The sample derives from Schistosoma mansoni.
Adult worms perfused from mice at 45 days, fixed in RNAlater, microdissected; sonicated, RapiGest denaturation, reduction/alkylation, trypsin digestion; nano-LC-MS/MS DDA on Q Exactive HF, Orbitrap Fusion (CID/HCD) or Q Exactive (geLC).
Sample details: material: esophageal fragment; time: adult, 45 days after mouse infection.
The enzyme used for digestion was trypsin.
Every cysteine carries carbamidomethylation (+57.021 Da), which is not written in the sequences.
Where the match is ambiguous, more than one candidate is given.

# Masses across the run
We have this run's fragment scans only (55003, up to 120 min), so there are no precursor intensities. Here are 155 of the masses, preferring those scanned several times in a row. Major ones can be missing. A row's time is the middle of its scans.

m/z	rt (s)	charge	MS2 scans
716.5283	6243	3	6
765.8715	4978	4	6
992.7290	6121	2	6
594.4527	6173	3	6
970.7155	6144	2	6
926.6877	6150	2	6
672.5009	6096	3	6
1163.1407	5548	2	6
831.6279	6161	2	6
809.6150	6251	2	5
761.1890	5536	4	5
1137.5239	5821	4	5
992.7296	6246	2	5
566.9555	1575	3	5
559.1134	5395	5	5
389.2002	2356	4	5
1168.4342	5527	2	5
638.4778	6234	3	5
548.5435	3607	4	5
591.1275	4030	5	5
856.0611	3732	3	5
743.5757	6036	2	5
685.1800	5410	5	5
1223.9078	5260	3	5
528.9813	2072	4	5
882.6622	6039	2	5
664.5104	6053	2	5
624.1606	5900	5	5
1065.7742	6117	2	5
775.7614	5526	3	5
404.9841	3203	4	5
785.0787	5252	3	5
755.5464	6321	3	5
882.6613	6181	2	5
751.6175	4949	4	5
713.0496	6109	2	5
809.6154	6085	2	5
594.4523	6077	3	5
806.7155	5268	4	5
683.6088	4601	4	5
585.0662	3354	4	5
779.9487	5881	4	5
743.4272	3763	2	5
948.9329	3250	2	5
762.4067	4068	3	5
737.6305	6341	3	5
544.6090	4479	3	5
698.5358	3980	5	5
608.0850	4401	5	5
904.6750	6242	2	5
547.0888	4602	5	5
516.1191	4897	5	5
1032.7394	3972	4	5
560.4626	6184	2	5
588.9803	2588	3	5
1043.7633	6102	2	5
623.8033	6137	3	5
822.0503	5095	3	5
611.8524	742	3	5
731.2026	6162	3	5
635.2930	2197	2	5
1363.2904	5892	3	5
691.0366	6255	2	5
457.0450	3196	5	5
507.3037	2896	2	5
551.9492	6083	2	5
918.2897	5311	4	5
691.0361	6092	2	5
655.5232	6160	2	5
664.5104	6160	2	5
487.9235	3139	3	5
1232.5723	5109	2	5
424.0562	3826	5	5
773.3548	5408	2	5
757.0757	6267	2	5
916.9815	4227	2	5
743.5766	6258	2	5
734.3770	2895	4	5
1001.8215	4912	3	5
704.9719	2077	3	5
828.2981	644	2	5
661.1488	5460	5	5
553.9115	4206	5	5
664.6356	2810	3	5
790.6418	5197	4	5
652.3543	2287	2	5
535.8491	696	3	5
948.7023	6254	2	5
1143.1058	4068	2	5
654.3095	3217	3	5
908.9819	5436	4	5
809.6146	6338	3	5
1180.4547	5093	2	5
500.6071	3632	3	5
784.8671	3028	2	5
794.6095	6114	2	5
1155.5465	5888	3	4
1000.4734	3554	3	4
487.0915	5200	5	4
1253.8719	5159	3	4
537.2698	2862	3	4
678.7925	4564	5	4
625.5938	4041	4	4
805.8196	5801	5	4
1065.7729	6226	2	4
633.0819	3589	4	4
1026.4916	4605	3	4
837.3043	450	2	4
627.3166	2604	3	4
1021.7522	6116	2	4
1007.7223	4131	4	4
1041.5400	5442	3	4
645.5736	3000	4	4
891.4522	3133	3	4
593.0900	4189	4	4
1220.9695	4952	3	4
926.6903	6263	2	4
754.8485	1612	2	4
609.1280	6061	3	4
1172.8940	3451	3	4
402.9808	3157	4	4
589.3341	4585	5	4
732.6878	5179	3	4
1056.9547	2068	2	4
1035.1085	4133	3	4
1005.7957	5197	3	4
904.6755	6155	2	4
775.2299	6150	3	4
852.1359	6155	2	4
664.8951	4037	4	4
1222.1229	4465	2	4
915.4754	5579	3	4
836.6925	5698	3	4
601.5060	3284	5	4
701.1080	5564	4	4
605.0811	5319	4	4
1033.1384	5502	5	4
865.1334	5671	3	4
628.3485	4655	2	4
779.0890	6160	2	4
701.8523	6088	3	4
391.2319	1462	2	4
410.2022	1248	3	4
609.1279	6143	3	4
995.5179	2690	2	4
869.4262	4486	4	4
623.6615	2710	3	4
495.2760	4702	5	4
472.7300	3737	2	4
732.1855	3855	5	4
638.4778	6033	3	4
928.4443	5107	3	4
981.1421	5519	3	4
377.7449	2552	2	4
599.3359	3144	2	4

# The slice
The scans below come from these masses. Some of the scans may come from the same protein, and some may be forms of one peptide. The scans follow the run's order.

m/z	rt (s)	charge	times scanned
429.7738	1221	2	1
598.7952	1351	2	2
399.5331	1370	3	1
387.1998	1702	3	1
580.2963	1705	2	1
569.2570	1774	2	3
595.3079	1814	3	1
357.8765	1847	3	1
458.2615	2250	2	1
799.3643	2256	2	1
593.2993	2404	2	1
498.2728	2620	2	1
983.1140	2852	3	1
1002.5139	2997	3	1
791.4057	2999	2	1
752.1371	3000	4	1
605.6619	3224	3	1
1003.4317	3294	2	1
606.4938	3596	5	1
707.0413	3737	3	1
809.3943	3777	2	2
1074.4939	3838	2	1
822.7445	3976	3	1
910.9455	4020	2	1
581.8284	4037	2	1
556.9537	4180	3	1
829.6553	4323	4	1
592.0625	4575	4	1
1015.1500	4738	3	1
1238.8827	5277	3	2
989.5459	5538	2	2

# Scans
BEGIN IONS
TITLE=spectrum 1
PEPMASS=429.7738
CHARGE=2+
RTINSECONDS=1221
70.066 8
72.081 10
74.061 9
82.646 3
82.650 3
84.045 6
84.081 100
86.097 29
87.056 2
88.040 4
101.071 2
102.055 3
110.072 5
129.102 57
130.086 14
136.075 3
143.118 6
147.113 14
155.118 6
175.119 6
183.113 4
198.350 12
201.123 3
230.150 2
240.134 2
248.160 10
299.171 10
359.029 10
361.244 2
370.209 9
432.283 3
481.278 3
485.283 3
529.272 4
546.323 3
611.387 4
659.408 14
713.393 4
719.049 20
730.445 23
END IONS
Candidate peptides:
1. KAINALTK - high
What each peak is:
- 74.061: immonium T
- 84.081: immonium K-NH3
- 86.097: immonium L/I
- 87.056: immonium N
- 129.102: y1-H2O
- 130.086: y1-NH3
- 147.113: y1
- 183.113: b2-NH3
- 230.150: y2-H2O
- 248.160: y2
- 299.171: internal AIN
- 361.244: y3
- 370.209: internal AINA
- 432.283: y4
- 481.278: b5-NH3
- 546.323: y5
- 611.387: b6
- 659.408: y6
- 730.445: y7

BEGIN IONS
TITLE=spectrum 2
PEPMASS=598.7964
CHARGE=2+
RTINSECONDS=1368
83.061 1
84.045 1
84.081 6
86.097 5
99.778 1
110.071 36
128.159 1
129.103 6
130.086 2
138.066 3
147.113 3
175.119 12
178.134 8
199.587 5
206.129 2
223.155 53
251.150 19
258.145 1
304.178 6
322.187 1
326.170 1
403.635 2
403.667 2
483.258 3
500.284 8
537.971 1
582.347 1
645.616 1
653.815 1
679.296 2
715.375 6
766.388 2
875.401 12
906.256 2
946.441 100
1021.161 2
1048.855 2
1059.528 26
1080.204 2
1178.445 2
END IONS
Candidate peptides:
1. HIACSQPLDR - high
What each peak is:
- 84.045: immonium Q-NH3
- 86.097: immonium L/I
- 110.071: immonium H
- 175.119: y1
- 223.155: a2
- 251.150: b2
- 304.178: b3-H2O
- 322.187: b3
- 326.170: internal PLD
- 483.258: y4-NH3
- 500.284: y4
- 679.296: b6-H2O
- 715.375: y6
- 875.401: y7
- 946.441: y8
- 1059.528: y9

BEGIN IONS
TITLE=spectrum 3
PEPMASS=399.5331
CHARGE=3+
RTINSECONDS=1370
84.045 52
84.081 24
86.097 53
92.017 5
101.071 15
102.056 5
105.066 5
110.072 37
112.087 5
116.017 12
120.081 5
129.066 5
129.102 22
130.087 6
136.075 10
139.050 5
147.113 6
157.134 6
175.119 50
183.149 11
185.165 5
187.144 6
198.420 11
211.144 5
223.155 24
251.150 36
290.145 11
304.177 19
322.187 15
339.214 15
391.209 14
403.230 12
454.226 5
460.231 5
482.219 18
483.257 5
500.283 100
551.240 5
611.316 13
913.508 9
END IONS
The same neutral mass as scan 2, at another charge and at about the same time. Recurring here: scan 2's b2, b3, y1 and y4.
Candidate peptides:
1. HIACSQPLDR - high
What each peak is:
- 84.045: immonium Q-NH3
- 86.097: immonium L/I
- 101.071: immonium Q
- 110.072: immonium H
- 112.087: immonium R-NH3
- 175.119: y1
- 183.149: internal PL-CO
- 211.144: internal PL
- 223.155: a2
- 251.150: b2
- 290.145: y2
- 304.177: b3-H2O
- 322.187: b3
- 403.230: y3
- 454.226: b8++
- 482.219: b4
- 483.257: y4-NH3
- 500.283: y4
- 551.240: b5-H2O
- 611.316: y5-NH3

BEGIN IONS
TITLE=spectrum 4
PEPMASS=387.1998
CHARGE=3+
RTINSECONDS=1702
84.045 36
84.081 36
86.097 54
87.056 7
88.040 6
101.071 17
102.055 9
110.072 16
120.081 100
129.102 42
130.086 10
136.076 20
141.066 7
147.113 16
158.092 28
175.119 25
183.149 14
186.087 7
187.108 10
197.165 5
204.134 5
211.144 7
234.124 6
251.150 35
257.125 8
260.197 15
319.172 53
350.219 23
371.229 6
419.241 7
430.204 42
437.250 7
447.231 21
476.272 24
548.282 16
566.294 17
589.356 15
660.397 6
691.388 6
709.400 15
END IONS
Candidate peptides:
1. LHVSEFQGSR - high
What each peak is:
- 84.045: immonium E-H2O
- 86.097: immonium L/I
- 101.071: immonium Q
- 102.055: immonium E
- 110.072: immonium H
- 120.081: immonium F
- 158.092: y1-NH3
- 175.119: y1
- 186.087: internal QG
- 187.108: internal VS
- 251.150: b2
- 319.172: y3
- 350.219: b3
- 419.241: b4-H2O
- 430.204: y4-NH3
- 437.250: b4
- 447.231: y4
- 548.282: b5-H2O
- 566.294: b5

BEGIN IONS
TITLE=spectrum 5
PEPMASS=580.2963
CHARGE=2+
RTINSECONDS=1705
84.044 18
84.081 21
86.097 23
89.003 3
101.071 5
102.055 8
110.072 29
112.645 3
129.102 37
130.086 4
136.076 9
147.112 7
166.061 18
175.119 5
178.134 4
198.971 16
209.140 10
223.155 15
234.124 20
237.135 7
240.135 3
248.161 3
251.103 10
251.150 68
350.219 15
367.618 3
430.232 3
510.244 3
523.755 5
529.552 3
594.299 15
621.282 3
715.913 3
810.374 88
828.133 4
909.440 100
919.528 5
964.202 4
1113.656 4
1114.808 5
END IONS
Same neutral mass as scan 4, at another charge and at about the same time. The peaks in common include scan 4's b2, b3 and y1.
Candidate peptides:
1. LHVSEFQGSR - high
What each peak is:
- 84.044: immonium E-H2O
- 86.097: immonium L/I
- 101.071: immonium Q
- 102.055: immonium E
- 110.072: immonium H
- 175.119: y1
- 209.140: internal HV-CO
- 223.155: a2
- 237.135: internal HV
- 251.150: b2
- 350.219: b3
- 523.755: y9++
- 594.299: y5
- 810.374: y7
- 909.440: y8

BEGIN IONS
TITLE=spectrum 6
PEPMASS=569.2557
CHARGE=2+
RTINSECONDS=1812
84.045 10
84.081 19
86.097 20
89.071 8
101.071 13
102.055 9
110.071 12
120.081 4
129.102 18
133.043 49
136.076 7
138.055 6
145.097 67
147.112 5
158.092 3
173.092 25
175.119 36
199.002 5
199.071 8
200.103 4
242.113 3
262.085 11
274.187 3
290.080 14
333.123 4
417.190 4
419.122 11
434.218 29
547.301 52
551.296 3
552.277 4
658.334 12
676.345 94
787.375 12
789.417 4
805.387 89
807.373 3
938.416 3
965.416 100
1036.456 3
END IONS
Candidate peptides:
1. TACEELCVR - high
What each peak is:
- 84.045: immonium E-H2O
- 86.097: immonium L/I
- 102.055: immonium E
- 133.043: immonium C(cam)
- 145.097: a2
- 158.092: y1-NH3
- 173.092: b2
- 175.119: y1
- 262.085: internal CE-CO
- 274.187: y2
- 290.080: internal CE
- 333.123: b3
- 417.190: y3-NH3
- 419.122: internal CEE
- 434.218: y3
- 547.301: y4
- 658.334: y5-H2O
- 676.345: y5
- 787.375: y6-H2O
- 805.387: y6
- 965.416: y7
- 1036.456: y8

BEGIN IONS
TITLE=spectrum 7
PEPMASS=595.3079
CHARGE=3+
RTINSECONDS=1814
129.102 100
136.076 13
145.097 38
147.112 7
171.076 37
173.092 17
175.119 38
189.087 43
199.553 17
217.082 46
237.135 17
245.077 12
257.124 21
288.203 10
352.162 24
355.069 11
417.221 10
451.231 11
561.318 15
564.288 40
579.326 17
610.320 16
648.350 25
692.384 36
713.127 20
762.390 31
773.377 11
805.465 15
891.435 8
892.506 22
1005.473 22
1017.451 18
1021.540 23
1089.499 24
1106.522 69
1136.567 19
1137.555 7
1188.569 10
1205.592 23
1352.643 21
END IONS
Candidate peptides:
1. VKDVHVTNENSCLLR - high
What each peak is:
- 175.119: y1
- 288.203: y2
- 352.162: internal DVH
- 451.231: internal DVHV
- 561.318: y4
- 579.326: b5
- 648.350: y5
- 762.390: y6
- 891.435: y7
- 1005.473: y8
- 1089.499: y9-NH3
- 1106.522: y9
- 1136.567: b10
- 1188.569: y10-NH3
- 1205.592: y10
Probably mixed in: TDSESEDESLKFNQR (3+, m/z 595.60): b2 217.082, y3 417.221, y4 564.288, y5 692.384, y6 805.465, y8 1021.540, y11 1352.643

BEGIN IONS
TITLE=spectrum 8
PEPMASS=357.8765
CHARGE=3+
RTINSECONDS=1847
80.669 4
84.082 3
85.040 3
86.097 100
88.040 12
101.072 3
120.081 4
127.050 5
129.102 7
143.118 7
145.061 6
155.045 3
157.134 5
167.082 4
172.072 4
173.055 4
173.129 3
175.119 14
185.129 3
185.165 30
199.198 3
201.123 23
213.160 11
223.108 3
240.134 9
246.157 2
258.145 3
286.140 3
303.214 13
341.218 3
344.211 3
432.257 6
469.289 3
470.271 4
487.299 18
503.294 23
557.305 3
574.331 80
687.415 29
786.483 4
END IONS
Candidate peptides:
1. DGIVLAAEKR - high
What each peak is:
- 84.082: immonium K-NH3
- 86.097: immonium L/I
- 88.040: a1
- 145.061: a2
- 155.045: b2-H2O
- 157.134: internal LA-CO
- 173.055: b2
- 175.119: y1
- 185.129: internal LA
- 185.165: internal IV-CO
- 213.160: internal IV
- 258.145: a3
- 286.140: b3
- 303.214: y2
- 344.211: y6++
- 432.257: y3
- 503.294: y4
- 557.305: y5-NH3
- 574.331: y5
- 687.415: y6
- 786.483: y7

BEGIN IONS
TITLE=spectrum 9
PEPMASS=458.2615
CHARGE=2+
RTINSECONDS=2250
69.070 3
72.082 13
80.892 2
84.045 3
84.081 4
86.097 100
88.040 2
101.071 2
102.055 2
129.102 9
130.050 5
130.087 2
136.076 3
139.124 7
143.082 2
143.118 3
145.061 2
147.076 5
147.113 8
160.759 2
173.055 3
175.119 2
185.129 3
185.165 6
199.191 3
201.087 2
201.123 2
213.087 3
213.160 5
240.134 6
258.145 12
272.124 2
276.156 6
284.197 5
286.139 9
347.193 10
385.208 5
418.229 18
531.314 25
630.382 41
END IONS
Compared with scan 8, the neutral mass is about 156.10 Da lighter. The peaks in common include that scan's b2 and b3. Shifted by that mass: that scan's y2 to 147.113 (y1 here), y3 to 276.156 (y2 here), y4 to 347.193 (y3 here), y5 to 418.229 (y4 here), y6 to 531.314 (y5 here).
Candidate peptides:
1. DGIVLAAEK - high
What each peak is:
- 72.082: immonium V
- 84.045: immonium E-H2O
- 84.081: immonium K-NH3
- 86.097: immonium L/I
- 88.040: a1
- 102.055: immonium E
- 129.102: y1-H2O
- 130.087: y1-NH3
- 143.082: internal AA
- 145.061: a2
- 147.113: y1
- 173.055: b2
- 185.129: internal LA
- 185.165: internal IV-CO
- 201.087: internal AE
- 213.160: internal IV
- 258.145: a3
- 272.124: internal AAE
- 276.156: y2
- 284.197: internal VLA
- 286.139: b3
- 347.193: y3
- 385.208: b4
- 418.229: y4
- 531.314: y5
- 630.382: y6

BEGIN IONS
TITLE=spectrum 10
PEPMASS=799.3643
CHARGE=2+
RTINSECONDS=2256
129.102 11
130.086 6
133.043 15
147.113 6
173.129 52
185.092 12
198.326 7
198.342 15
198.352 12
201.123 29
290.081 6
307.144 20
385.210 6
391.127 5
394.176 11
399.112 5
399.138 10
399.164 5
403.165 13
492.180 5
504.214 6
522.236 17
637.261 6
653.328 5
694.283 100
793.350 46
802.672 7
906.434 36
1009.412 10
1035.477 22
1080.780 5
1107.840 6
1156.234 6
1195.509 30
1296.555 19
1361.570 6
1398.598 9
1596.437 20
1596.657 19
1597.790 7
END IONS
Candidate peptides:
1. SITTCELVGDQSCK - high
What each peak is:
- 129.102: y1-H2O
- 130.086: y1-NH3
- 133.043: immonium C(cam)
- 147.113: y1
- 173.129: a2
- 201.123: b2
- 290.081: internal CE
- 307.144: y2
- 385.210: b4-H2O
- 391.127: internal TCE
- 394.176: y3
- 403.165: internal CEL
- 492.180: internal TTCE
- 504.214: internal TCEL
- 522.236: y4
- 637.261: y5
- 694.283: y6
- 793.350: y7
- 906.434: y8
- 1035.477: y9
- 1195.509: y10
- 1296.555: y11

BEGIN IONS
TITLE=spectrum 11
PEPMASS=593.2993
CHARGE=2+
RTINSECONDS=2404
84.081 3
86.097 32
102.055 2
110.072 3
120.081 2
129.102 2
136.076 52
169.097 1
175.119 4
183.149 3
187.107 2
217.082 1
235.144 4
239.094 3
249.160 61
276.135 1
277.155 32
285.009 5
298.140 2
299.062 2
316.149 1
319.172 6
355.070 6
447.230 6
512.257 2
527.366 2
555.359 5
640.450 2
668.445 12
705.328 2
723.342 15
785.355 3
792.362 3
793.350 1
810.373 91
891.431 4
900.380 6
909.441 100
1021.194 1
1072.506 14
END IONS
Candidate peptides:
1. LYVSEFQGSR - high
What each peak is:
- 86.097: immonium L/I
- 102.055: immonium E
- 120.081: immonium F
- 136.076: immonium Y
- 169.097: internal VS-H2O
- 175.119: y1
- 187.107: internal VS
- 217.082: internal SE
- 249.160: a2
- 276.135: internal FQ
- 277.155: b2
- 298.140: internal VSE-H2O
- 316.149: internal VSE
- 319.172: y3
- 447.230: y4
- 705.328: y6-H2O
- 723.342: y6
- 792.362: y7-H2O
- 793.350: y7-NH3
- 810.373: y7
- 891.431: y8-H2O
- 909.441: y8
- 1072.506: y9

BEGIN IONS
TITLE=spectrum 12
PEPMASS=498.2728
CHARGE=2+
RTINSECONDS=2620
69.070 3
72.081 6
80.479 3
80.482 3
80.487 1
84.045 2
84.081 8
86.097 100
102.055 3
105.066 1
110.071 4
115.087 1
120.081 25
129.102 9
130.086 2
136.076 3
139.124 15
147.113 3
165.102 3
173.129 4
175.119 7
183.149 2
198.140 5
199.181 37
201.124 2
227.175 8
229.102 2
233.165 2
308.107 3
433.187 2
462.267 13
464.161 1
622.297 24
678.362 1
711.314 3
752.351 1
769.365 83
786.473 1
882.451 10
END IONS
Candidate peptides:
1. IIFCSSIR - high
What each peak is:
- 86.097: immonium L/I
- 120.081: immonium F
- 173.129: internal SI-CO
- 175.119: y1
- 199.181: a2
- 201.124: internal SI
- 227.175: b2
- 308.107: internal FC
- 462.267: y4
- 622.297: y5
- 769.365: y6
- 882.451: y7

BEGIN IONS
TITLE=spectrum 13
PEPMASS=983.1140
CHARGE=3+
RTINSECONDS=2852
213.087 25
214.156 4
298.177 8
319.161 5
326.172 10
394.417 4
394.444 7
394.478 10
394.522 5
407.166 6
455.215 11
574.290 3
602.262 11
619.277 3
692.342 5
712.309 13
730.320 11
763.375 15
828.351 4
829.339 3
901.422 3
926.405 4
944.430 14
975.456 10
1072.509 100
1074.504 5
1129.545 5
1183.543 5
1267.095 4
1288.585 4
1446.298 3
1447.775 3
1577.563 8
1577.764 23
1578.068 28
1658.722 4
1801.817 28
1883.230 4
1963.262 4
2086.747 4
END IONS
Candidate peptides:
1. MAPDIEFENVPSECKQPPDAGSCQIK - low
What each peak is:
- 326.172: internal PDI
- 455.215: internal PDIE
- 602.262: internal PSECK
- 692.342: y6
- 730.320: internal PSECKQ
- 763.375: y7
- 901.422: y16++
- 975.456: y9
- 1072.509: y10
- 1183.543: y11-NH3
- 1267.095: y22++
- 1801.817: y16

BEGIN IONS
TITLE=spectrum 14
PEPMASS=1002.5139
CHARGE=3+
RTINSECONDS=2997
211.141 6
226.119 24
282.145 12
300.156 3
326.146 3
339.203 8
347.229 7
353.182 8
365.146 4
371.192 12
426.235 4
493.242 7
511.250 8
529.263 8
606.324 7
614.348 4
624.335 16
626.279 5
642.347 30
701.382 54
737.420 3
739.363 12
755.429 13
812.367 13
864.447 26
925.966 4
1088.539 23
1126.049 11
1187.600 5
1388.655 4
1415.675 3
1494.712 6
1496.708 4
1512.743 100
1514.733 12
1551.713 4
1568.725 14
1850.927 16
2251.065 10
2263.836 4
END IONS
Candidate peptides:
1. IPTTASALPESSPQLPNNVSHYPQESLK - fairly high
What each peak is:
- 211.141: b2
- 226.119: internal PQ
- 282.145: internal PTT-H2O
- 300.156: internal PTT
- 326.146: internal PNN
- 339.203: internal PQL
- 347.229: y3
- 371.192: internal PTTA
- 426.235: internal SPQL
- 529.263: internal PTTASA
- 614.348: a7
- 624.335: b7-H2O
- 626.279: internal PESSPQ
- 642.347: b7
- 701.382: y6
- 737.420: b8-H2O
- 755.429: b8
- 864.447: y7
- 925.966: y16++
- 1088.539: y9
- 1126.049: y20++
- 1187.600: y10
- 1415.675: y12
- 1494.712: y13-H2O
- 1512.743: y13
- 1850.927: y16
- 2251.065: y20

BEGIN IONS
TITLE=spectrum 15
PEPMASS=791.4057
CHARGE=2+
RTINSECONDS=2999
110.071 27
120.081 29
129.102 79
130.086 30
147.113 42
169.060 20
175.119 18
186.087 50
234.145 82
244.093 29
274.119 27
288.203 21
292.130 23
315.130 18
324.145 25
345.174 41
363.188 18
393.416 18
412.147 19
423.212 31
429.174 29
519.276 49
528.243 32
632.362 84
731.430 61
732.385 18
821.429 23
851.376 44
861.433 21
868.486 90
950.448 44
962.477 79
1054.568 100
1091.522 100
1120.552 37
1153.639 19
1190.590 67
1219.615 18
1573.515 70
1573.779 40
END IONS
Candidate peptides:
1. ANENVWHVLGVESK - high
What each peak is:
- 110.071: immonium H
- 129.102: y1-H2O
- 130.086: y1-NH3
- 147.113: y1
- 169.060: b2-NH3
- 186.087: b2
- 234.145: y2
- 244.093: internal NE
- 315.130: b3
- 324.145: internal WH
- 345.174: y3-H2O
- 363.188: y3
- 412.147: b4-NH3
- 423.212: internal VWH
- 429.174: b4
- 519.276: y5
- 528.243: b5
- 632.362: y6
- 731.430: y7
- 851.376: b7
- 868.486: y8
- 950.448: b8
- 1054.568: y9
- 1120.552: b10
- 1153.639: y10
- 1219.615: b11
Probably mixed in: FGSVVETESEVELR (2+, m/z 790.89): y1 175.119, y2 288.203, b3 292.130, y6 732.385, y7 861.433, y8 962.477, y9 1091.522, y10 1190.590

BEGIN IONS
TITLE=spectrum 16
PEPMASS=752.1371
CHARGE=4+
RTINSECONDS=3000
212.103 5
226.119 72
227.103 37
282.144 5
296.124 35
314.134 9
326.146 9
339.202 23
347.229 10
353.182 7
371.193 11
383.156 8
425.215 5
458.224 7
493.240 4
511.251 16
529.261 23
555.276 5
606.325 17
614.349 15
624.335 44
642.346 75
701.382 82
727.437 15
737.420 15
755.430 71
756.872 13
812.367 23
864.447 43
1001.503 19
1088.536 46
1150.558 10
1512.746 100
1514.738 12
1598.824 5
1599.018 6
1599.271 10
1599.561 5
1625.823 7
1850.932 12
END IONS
Same neutral mass as scan 14, at another charge and at about the same time. Recurring here: that scan's b7, b8, y3, y6, y7, y9, y13 and y16.
Candidate peptides:
1. IPTTASALPESSPQLPNNVSHYPQESLK - fairly high
What each peak is:
- 212.103: internal PN
- 226.119: internal PQ
- 227.103: internal PE
- 296.124: internal PES-H2O
- 314.134: internal PES
- 326.146: internal PNN
- 339.202: internal PQL
- 347.229: y3
- 371.193: internal PTTA
- 425.215: internal PNNV
- 458.224: internal QESL
- 529.261: internal PTTASA
- 555.276: internal PQESL
- 614.349: a7
- 624.335: b7-H2O
- 642.346: b7
- 701.382: y6
- 727.437: a8
- 737.420: b8-H2O
- 755.430: b8
- 756.872: y13++
- 864.447: y7
- 1001.503: y8
- 1088.536: y9
- 1512.746: y13
- 1625.823: y14
- 1850.932: y16

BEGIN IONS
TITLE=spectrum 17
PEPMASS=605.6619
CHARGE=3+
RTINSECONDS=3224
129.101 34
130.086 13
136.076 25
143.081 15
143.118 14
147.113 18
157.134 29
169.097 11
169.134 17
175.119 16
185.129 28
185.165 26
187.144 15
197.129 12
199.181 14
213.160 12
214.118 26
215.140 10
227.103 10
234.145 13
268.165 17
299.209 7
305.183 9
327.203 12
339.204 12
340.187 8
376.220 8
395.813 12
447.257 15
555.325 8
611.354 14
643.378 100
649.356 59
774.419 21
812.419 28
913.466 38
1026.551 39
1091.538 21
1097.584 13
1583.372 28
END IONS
Candidate peptides: none found

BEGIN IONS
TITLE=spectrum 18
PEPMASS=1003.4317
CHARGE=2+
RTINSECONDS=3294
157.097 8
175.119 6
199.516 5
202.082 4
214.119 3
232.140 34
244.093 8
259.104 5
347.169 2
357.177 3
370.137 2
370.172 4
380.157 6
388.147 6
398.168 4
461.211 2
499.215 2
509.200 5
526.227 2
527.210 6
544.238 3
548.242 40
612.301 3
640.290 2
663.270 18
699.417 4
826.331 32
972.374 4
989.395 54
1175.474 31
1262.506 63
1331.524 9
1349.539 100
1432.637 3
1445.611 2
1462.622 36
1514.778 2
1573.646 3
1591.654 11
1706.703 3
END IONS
Candidate peptides:
1. GVGSNELSSWYYDSNDGR - high
What each peak is:
- 157.097: b2
- 175.119: y1
- 202.082: internal SN
- 214.119: b3
- 232.140: y2
- 244.093: internal NE
- 259.104: internal GSN
- 347.169: y3
- 357.177: internal NEL
- 388.147: internal GSNE
- 398.168: b5-NH3
- 461.211: y4
- 526.227: b6-H2O
- 527.210: b6-NH3
- 544.238: b6
- 548.242: y5
- 640.290: b7-NH3
- 663.270: y6
- 826.331: y7
- 972.374: y8-NH3
- 989.395: y8
- 1175.474: y9
- 1262.506: y10
- 1331.524: y11-H2O
- 1349.539: y11
- 1462.622: y12
- 1573.646: y13-H2O
- 1591.654: y13

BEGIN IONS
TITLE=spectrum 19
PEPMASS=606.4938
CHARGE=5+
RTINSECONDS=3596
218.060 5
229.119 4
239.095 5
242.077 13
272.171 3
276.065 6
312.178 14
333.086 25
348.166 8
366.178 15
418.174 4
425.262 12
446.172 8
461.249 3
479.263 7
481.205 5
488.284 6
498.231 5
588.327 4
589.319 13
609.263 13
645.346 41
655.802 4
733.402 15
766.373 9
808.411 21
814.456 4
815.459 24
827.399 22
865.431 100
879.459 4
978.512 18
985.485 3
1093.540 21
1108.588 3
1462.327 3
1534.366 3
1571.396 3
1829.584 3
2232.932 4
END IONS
Candidate peptides:
1. EVHLKPDSNWGGN[+0.9840]GLLGCDIGYGYLHR - medium
2. EVHLKPDSN[+0.9840]WGGNGLLGCDIGYGYLHR - very low
What each peak is under the best match:
- 218.060: internal GC
- 229.119: b2
- 276.065: internal CD
- 312.178: y2
- 333.086: internal GCD
- 348.166: b3-H2O
- 366.178: b3
- 425.262: y3
- 446.172: internal LGCD
- 461.249: b4-H2O
- 479.263: b4
- 498.231: b14+++
- 588.327: y4
- 645.346: y5
- 655.802: y11++
- 808.411: y6
- 865.431: y7
- 978.512: y8
- 1093.540: y9

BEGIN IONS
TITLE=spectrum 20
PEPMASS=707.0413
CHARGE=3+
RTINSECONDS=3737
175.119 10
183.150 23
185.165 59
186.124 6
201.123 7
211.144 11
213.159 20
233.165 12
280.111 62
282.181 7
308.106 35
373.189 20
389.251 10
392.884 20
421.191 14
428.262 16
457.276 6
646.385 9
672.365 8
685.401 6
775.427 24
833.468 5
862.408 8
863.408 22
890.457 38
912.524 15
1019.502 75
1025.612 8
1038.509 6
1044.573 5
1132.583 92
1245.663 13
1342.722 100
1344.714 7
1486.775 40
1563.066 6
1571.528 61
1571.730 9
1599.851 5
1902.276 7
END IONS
Candidate peptides:
1. IVCFIGSPILEDEKELTR - high
What each peak is:
- 175.119: y1
- 183.150: internal PI-CO
- 185.165: a2
- 186.124: y3-H2O++
- 211.144: internal PI
- 213.159: b2
- 280.111: internal CF-CO
- 308.106: internal CF
- 373.189: b3
- 389.251: y3
- 421.191: internal CFI
- 646.385: y5
- 775.427: y6
- 890.457: y7
- 1019.502: y8
- 1132.583: y9
- 1245.663: y10
- 1342.722: y11
- 1486.775: y13
- 1599.851: y14
Probably mixed in: MTDKPLRIPLQDVYKIGGIGTVPVGR (4+, m/z 706.65): y4 428.262, y7 685.401, y10 912.524, y11 1025.612

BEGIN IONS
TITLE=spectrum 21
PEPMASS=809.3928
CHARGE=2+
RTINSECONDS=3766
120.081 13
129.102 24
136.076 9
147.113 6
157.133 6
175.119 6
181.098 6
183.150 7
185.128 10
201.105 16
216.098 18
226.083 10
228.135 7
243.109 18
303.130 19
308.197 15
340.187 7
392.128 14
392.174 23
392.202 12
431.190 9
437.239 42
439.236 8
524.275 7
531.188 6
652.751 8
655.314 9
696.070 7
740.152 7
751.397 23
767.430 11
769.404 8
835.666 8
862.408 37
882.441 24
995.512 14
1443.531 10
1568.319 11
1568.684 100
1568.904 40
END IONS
Candidate peptides:
1. MPPLESLNLSTNQSS - fairly high
What each peak is:
- 201.105: a2
- 303.130: y3-H2O
- 439.236: b4
- 655.314: b6
- 882.441: b8
- 995.512: b9

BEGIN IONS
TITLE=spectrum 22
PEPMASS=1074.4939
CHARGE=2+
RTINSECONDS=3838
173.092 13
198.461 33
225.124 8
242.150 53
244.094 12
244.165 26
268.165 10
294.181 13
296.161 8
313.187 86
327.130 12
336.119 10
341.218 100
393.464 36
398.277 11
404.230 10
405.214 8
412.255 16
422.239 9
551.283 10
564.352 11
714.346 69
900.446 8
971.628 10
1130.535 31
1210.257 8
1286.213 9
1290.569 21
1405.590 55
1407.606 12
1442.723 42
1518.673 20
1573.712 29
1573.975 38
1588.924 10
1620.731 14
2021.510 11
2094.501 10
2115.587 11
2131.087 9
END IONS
Candidate peptides:
1. ATIDQTLDCTESVYEQFK - high
What each peak is:
- 173.092: b2
- 268.165: b3-H2O
- 294.181: y2
- 404.230: y3-H2O
- 405.214: y3-NH3
- 422.239: y3
- 551.283: y4
- 714.346: y5
- 900.446: y7
- 1130.535: y9
- 1290.569: y10
- 1405.590: y11
- 1518.673: y12

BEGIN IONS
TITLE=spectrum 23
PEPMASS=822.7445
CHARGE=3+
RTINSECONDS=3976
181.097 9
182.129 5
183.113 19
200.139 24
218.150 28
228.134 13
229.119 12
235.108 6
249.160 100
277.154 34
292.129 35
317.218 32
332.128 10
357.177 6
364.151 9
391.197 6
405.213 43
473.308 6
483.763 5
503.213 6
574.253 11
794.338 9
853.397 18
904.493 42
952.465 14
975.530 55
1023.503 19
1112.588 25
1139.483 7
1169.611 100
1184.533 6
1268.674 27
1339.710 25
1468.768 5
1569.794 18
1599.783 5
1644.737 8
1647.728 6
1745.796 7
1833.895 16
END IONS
Candidate peptides:
1. LYQVEYAMEAVGHAGTCLGVVAK - high
What each peak is:
- 200.139: y2-H2O
- 218.150: y2
- 228.134: internal QV
- 229.119: internal VE
- 235.108: internal YA
- 249.160: a2
- 277.154: b2
- 292.129: internal YQ
- 317.218: y3
- 332.128: internal AME
- 357.177: internal QVE
- 364.151: internal EYA
- 391.197: internal YQV
- 405.213: b3
- 473.308: y5
- 904.493: y9
- 975.530: y10
- 1112.588: y11
- 1169.611: y12
- 1268.674: y13
- 1339.710: y14
- 1468.768: y15
- 1833.895: y18

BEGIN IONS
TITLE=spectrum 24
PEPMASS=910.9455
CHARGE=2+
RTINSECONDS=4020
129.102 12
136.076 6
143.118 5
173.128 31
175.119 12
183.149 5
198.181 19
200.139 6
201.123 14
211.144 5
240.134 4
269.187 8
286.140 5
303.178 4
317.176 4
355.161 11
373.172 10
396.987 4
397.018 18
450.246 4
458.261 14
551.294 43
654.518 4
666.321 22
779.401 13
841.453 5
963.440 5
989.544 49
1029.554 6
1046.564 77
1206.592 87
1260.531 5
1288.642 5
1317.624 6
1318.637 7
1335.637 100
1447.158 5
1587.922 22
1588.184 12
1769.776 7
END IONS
Candidate peptides:
1. SLDGIECGPLLDTFGAR - high
What each peak is:
- 173.128: a2
- 175.119: y1
- 183.149: internal PL-CO
- 201.123: b2
- 211.144: internal PL
- 286.140: internal LDG
- 303.178: y3
- 355.161: b4-H2O
- 373.172: b4
- 450.246: y4
- 551.294: y5
- 666.321: y6
- 779.401: y7
- 989.544: y9
- 1046.564: y10
- 1206.592: y11
- 1317.624: y12-H2O
- 1318.637: y12-H2O isotope
- 1335.637: y12

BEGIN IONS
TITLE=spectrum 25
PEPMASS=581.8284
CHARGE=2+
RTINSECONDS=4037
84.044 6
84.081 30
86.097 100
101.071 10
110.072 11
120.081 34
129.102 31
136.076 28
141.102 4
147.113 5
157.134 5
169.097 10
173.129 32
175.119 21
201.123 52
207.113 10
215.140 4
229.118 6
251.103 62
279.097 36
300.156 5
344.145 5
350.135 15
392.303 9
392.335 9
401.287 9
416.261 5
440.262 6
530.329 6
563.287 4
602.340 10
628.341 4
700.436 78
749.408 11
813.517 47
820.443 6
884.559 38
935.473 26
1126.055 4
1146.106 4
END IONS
Candidate peptides:
1. DYALGLELIR - high
What each peak is:
- 84.044: immonium E-H2O
- 86.097: immonium L/I
- 136.076: immonium Y
- 175.119: y1
- 251.103: a2
- 279.097: b2
- 300.156: internal GLE
- 350.135: b3
- 401.287: y3
- 530.329: y4
- 700.436: y6
- 813.517: y7
- 884.559: y8
Probably mixed in: DIDAFWLQR (2+, m/z 582.30): b2 229.118, b3 344.145, y3 416.261, y4 602.340, y5 749.408, y6 820.443, y7 935.473

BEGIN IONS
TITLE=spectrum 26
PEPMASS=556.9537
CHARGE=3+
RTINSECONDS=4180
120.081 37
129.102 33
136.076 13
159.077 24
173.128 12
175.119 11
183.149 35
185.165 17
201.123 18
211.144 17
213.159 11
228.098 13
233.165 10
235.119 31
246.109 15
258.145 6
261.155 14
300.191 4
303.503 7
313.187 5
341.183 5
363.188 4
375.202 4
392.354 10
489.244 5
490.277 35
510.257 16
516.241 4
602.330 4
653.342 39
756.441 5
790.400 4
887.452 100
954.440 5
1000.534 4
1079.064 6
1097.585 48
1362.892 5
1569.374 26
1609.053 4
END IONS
Candidate peptides:
1. FINNLLDETVFSEK - high
What each peak is:
- 120.081: immonium F
- 129.102: y1-H2O
- 233.165: a2
- 258.145: y2-H2O
- 261.155: b2
- 363.188: y3
- 375.202: b3
- 489.244: b4
- 510.257: y4
- 602.330: b5
- 954.440: y8

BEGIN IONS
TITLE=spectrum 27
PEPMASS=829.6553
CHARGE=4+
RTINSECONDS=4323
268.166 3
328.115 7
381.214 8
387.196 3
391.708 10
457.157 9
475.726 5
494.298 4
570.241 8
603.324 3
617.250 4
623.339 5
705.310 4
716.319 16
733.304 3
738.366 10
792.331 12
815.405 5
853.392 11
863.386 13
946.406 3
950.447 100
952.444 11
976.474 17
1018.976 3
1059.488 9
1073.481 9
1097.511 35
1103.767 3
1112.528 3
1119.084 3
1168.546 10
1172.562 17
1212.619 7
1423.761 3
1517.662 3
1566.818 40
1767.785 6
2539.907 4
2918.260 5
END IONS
Candidate peptides:
1. SGKNDDVFIYFTDHGAPGLIAFPDDELYAK - fairly high
What each peak is:
- 268.166: internal PGL
- 328.115: internal PDD
- 381.214: y3
- 387.196: b4
- 457.157: internal PDDE
- 475.726: y8++
- 494.298: y4
- 570.241: internal PDDEL
- 617.250: b6
- 623.339: y5
- 716.319: b7
- 733.304: internal PDDELY
- 738.366: y6
- 853.392: y7
- 863.386: b8
- 950.447: y8
- 976.474: b9
- 1097.511: y9
- 1168.546: y10
- 1767.785: b16

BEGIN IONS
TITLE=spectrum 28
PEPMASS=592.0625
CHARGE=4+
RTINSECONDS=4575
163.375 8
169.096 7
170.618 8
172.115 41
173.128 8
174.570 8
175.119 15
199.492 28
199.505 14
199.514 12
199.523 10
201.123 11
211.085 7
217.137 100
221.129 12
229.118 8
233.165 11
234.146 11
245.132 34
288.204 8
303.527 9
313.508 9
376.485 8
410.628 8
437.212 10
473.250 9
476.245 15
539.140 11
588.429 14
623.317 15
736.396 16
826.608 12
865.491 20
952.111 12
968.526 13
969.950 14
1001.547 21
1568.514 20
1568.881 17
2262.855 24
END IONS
Candidate peptides:
1. MLLDNDTFLTSLHKLFNQSK - fairly high
What each peak is:
- 217.137: a2
- 234.146: y2
- 245.132: b2
- 473.250: b4
- 476.245: y4
- 623.317: y5
- 736.396: y6
- 1001.547: y8

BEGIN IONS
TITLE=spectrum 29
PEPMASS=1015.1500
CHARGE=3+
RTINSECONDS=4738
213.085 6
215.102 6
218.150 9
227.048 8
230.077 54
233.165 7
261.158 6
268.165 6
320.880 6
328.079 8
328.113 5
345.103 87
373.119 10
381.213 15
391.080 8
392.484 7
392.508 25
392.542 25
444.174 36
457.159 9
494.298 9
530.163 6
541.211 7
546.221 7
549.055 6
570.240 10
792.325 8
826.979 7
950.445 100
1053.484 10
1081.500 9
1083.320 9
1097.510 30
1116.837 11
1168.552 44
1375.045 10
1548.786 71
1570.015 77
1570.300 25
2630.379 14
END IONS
Compared with scan 27, the neutral mass is about 272.16 Da lighter. Recurring here: scan 27's y3, y4, y8, y9 and y10.
Candidate peptides:
1. NDDVFIYFTDHGAPGLIAFPDDELYAK - fairly high
What each peak is:
- 213.085: internal PD
- 215.102: internal DV
- 218.150: y2
- 230.077: b2
- 233.165: internal FI-CO
- 261.158: internal FI
- 268.165: internal PGL
- 328.079: b3-NH3
- 328.113: internal PDD
- 345.103: b3
- 381.213: y3
- 444.174: b4
- 457.159: internal PDDE
- 494.298: y4
- 570.240: internal PDDEL
- 950.445: y8
- 1097.510: y9
- 1168.552: y10
- 1548.786: y14

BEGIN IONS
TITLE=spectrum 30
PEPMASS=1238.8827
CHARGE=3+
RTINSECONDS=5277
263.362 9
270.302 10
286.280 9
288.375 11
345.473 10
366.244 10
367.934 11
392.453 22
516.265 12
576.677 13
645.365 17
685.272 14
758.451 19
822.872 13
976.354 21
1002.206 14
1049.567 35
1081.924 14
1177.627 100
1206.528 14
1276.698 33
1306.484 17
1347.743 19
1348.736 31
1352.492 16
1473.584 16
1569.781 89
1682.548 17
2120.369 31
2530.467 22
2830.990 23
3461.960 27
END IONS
Candidate peptides:
1. AEEWCNWPDEPFEDMESTLAVQQYIQQTIR picked at isotope +1 - low
2. AEEWCN[+0.9840]WPDEPFEDMESTLAVQQYIQQTIR - very low
What each peak is under the best match:
- 645.365: y5
- 758.451: y6
- 976.354: b7
- 1049.567: y8
- 1177.627: y9
- 1276.698: y10
- 1347.743: y11
- 1348.736: y11 isotope

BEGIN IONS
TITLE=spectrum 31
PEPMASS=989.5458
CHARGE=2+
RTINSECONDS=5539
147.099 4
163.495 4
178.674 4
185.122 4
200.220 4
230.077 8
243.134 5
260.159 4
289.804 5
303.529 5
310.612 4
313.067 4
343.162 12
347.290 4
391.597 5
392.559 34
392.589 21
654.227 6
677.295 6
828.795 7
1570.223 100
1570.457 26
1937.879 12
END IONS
Candidate peptides:
1. DNLIVPIAGAVDGAVIEAQI - low
What each peak is:
- 230.077: b2
- 243.134: y2-NH3
- 260.159: y2
- 343.162: b3

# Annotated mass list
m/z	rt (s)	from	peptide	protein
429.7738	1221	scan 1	KAINALTK	26S proteasome non-ATPase regulatory subunit 4 (O17453)
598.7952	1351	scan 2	HIACSQPLDR	Putative kunitz-type protease inhibitor (A0A3Q0KFV5)
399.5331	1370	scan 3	HIACSQPLDR	Putative kunitz-type protease inhibitor (A0A3Q0KFV5)
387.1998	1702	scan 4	LHVSEFQGSR	a variant or close relative of Hemoglobinase (P09841)
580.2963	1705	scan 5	LHVSEFQGSR	a variant or close relative of Hemoglobinase (P09841)
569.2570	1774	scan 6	TACEELCVR	Putative kunitz-type protease inhibitor (A0A3Q0KFV5)
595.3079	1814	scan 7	VKDVHVTNENSCLLR	Signal recognition particle 14 kDa protein (A0A5K4F065)
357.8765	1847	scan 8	DGIVLAAEKR	Proteasome subunit alpha type (G4M183)
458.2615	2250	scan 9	DGIVLAAEK	Proteasome subunit alpha type (G4M183)
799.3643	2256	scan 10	SITTCELVGDQSCK	Putative kunitz-type protease inhibitor (A0A3Q0KFV5)
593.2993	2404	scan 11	LYVSEFQGSR	Hemoglobinase (P09841) (or a close relative)
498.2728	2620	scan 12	IIFCSSIR	26S proteasome non-ATPase regulatory subunit 4 (O17453)
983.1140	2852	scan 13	MAPDIEFENVPSECKQPPDAGSCQIK (uncertain)	Putative kunitz-type protease inhibitor (A0A3Q0KFV5), if the peptide is right
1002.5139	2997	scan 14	IPTTASALPESSPQLPNNVSHYPQESLK	Putative golgi reassembly stacking protein 2 (Grasp2) (A0A3Q0KSK0)
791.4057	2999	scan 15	ANENVWHVLGVESK	Putative golgi reassembly stacking protein 2 (Grasp2) (A0A3Q0KSK0)
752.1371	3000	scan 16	IPTTASALPESSPQLPNNVSHYPQESLK	Putative golgi reassembly stacking protein 2 (Grasp2) (A0A3Q0KSK0)
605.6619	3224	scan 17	unlabelled	-
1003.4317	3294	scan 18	GVGSNELSSWYYDSNDGR	Putative kunitz-type protease inhibitor (A0A3Q0KFV5)
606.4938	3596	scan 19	EVHLKPDSNWGGN[+0.9840]GLLGCDIGYGYLHR (uncertain)	Putative golgi reassembly stacking protein 2 (Grasp2) (A0A3Q0KSK0)
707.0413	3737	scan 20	IVCFIGSPILEDEKELTR	26S proteasome non-ATPase regulatory subunit 4 (O17453)
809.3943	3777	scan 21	MPPLESLNLSTNQSS	Putative golgi reassembly stacking protein 2 (Grasp2) (A0A3Q0KSK0)
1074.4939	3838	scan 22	ATIDQTLDCTESVYEQFK	Hemoglobinase (P09841) (or a close relative)
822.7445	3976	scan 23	LYQVEYAMEAVGHAGTCLGVVAK	Proteasome subunit alpha type (G4M183)
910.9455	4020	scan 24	SLDGIECGPLLDTFGAR	Acyl-CoA dehydrogenase (A0A3Q0KKH5)
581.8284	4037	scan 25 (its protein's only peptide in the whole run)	DYALGLELIR	Calpain catalytic domain-containing protein (A0A5K4EZZ4) (rests on one peptide)
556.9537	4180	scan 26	FINNLLDETVFSEK	Proteasome subunit alpha type (G4M183)
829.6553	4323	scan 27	SGKNDDVFIYFTDHGAPGLIAFPDDELYAK	Hemoglobinase (P09841) (or a close relative)
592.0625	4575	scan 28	MLLDNDTFLTSLHKLFNQSK	Signal recognition particle 14 kDa protein (A0A5K4F065)
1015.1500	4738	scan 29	NDDVFIYFTDHGAPGLIAFPDDELYAK	Hemoglobinase (P09841) (or a close relative)
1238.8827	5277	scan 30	AEEWCNWPDEPFEDMESTLAVQQYIQQTIR picked at isotope +1 (only a guess)	Mps one binder kinase activator-like 3 (Mob1 homolog 3) (Mob3) (A0A3Q0KK46), if the peptide is right
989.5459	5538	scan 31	DNLIVPIAGAVDGAVIEAQI (uncertain)	Mps one binder kinase activator-like 3 (Mob1 homolog 3) (Mob3) (A0A3Q0KK46), if the peptide is right

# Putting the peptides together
- Scans 1, 12 and 20: 3 peptides of 26S proteasome non-ATPase regulatory subunit 4 (O17453). These scans cover residues 83-90, 108-125 and 393-400 of its 420 residues.
- Scans 2, 3, 6, 10 and 18: 4 peptides of Putative kunitz-type protease inhibitor (A0A3Q0KFV5). These scans cover residues 273-300, 320-328 and 342-355 of its 451 residues. Scan 13 may belong here too.
- Scans 4, 5, 11, 22, 27 and 29: 5 peptides of Hemoglobinase (P09841) or of its close relatives.
- Scans 7 and 28: 2 peptides of Signal recognition particle 14 kDa protein (A0A5K4F065). These scans cover residues 1-20 and 46-60 of its 119 residues.
- Scans 8, 9, 23 and 26: 4 peptides of Proteasome subunit alpha type (G4M183). These scans cover residues 18-64 of its 247 residues.
- Scans 14, 15, 16, 19 and 21: 4 peptides of Putative golgi reassembly stacking protein 2 (Grasp2) (A0A3Q0KSK0). These scans cover residues 108-121, 175-229 and 413-427 of its 427 residues.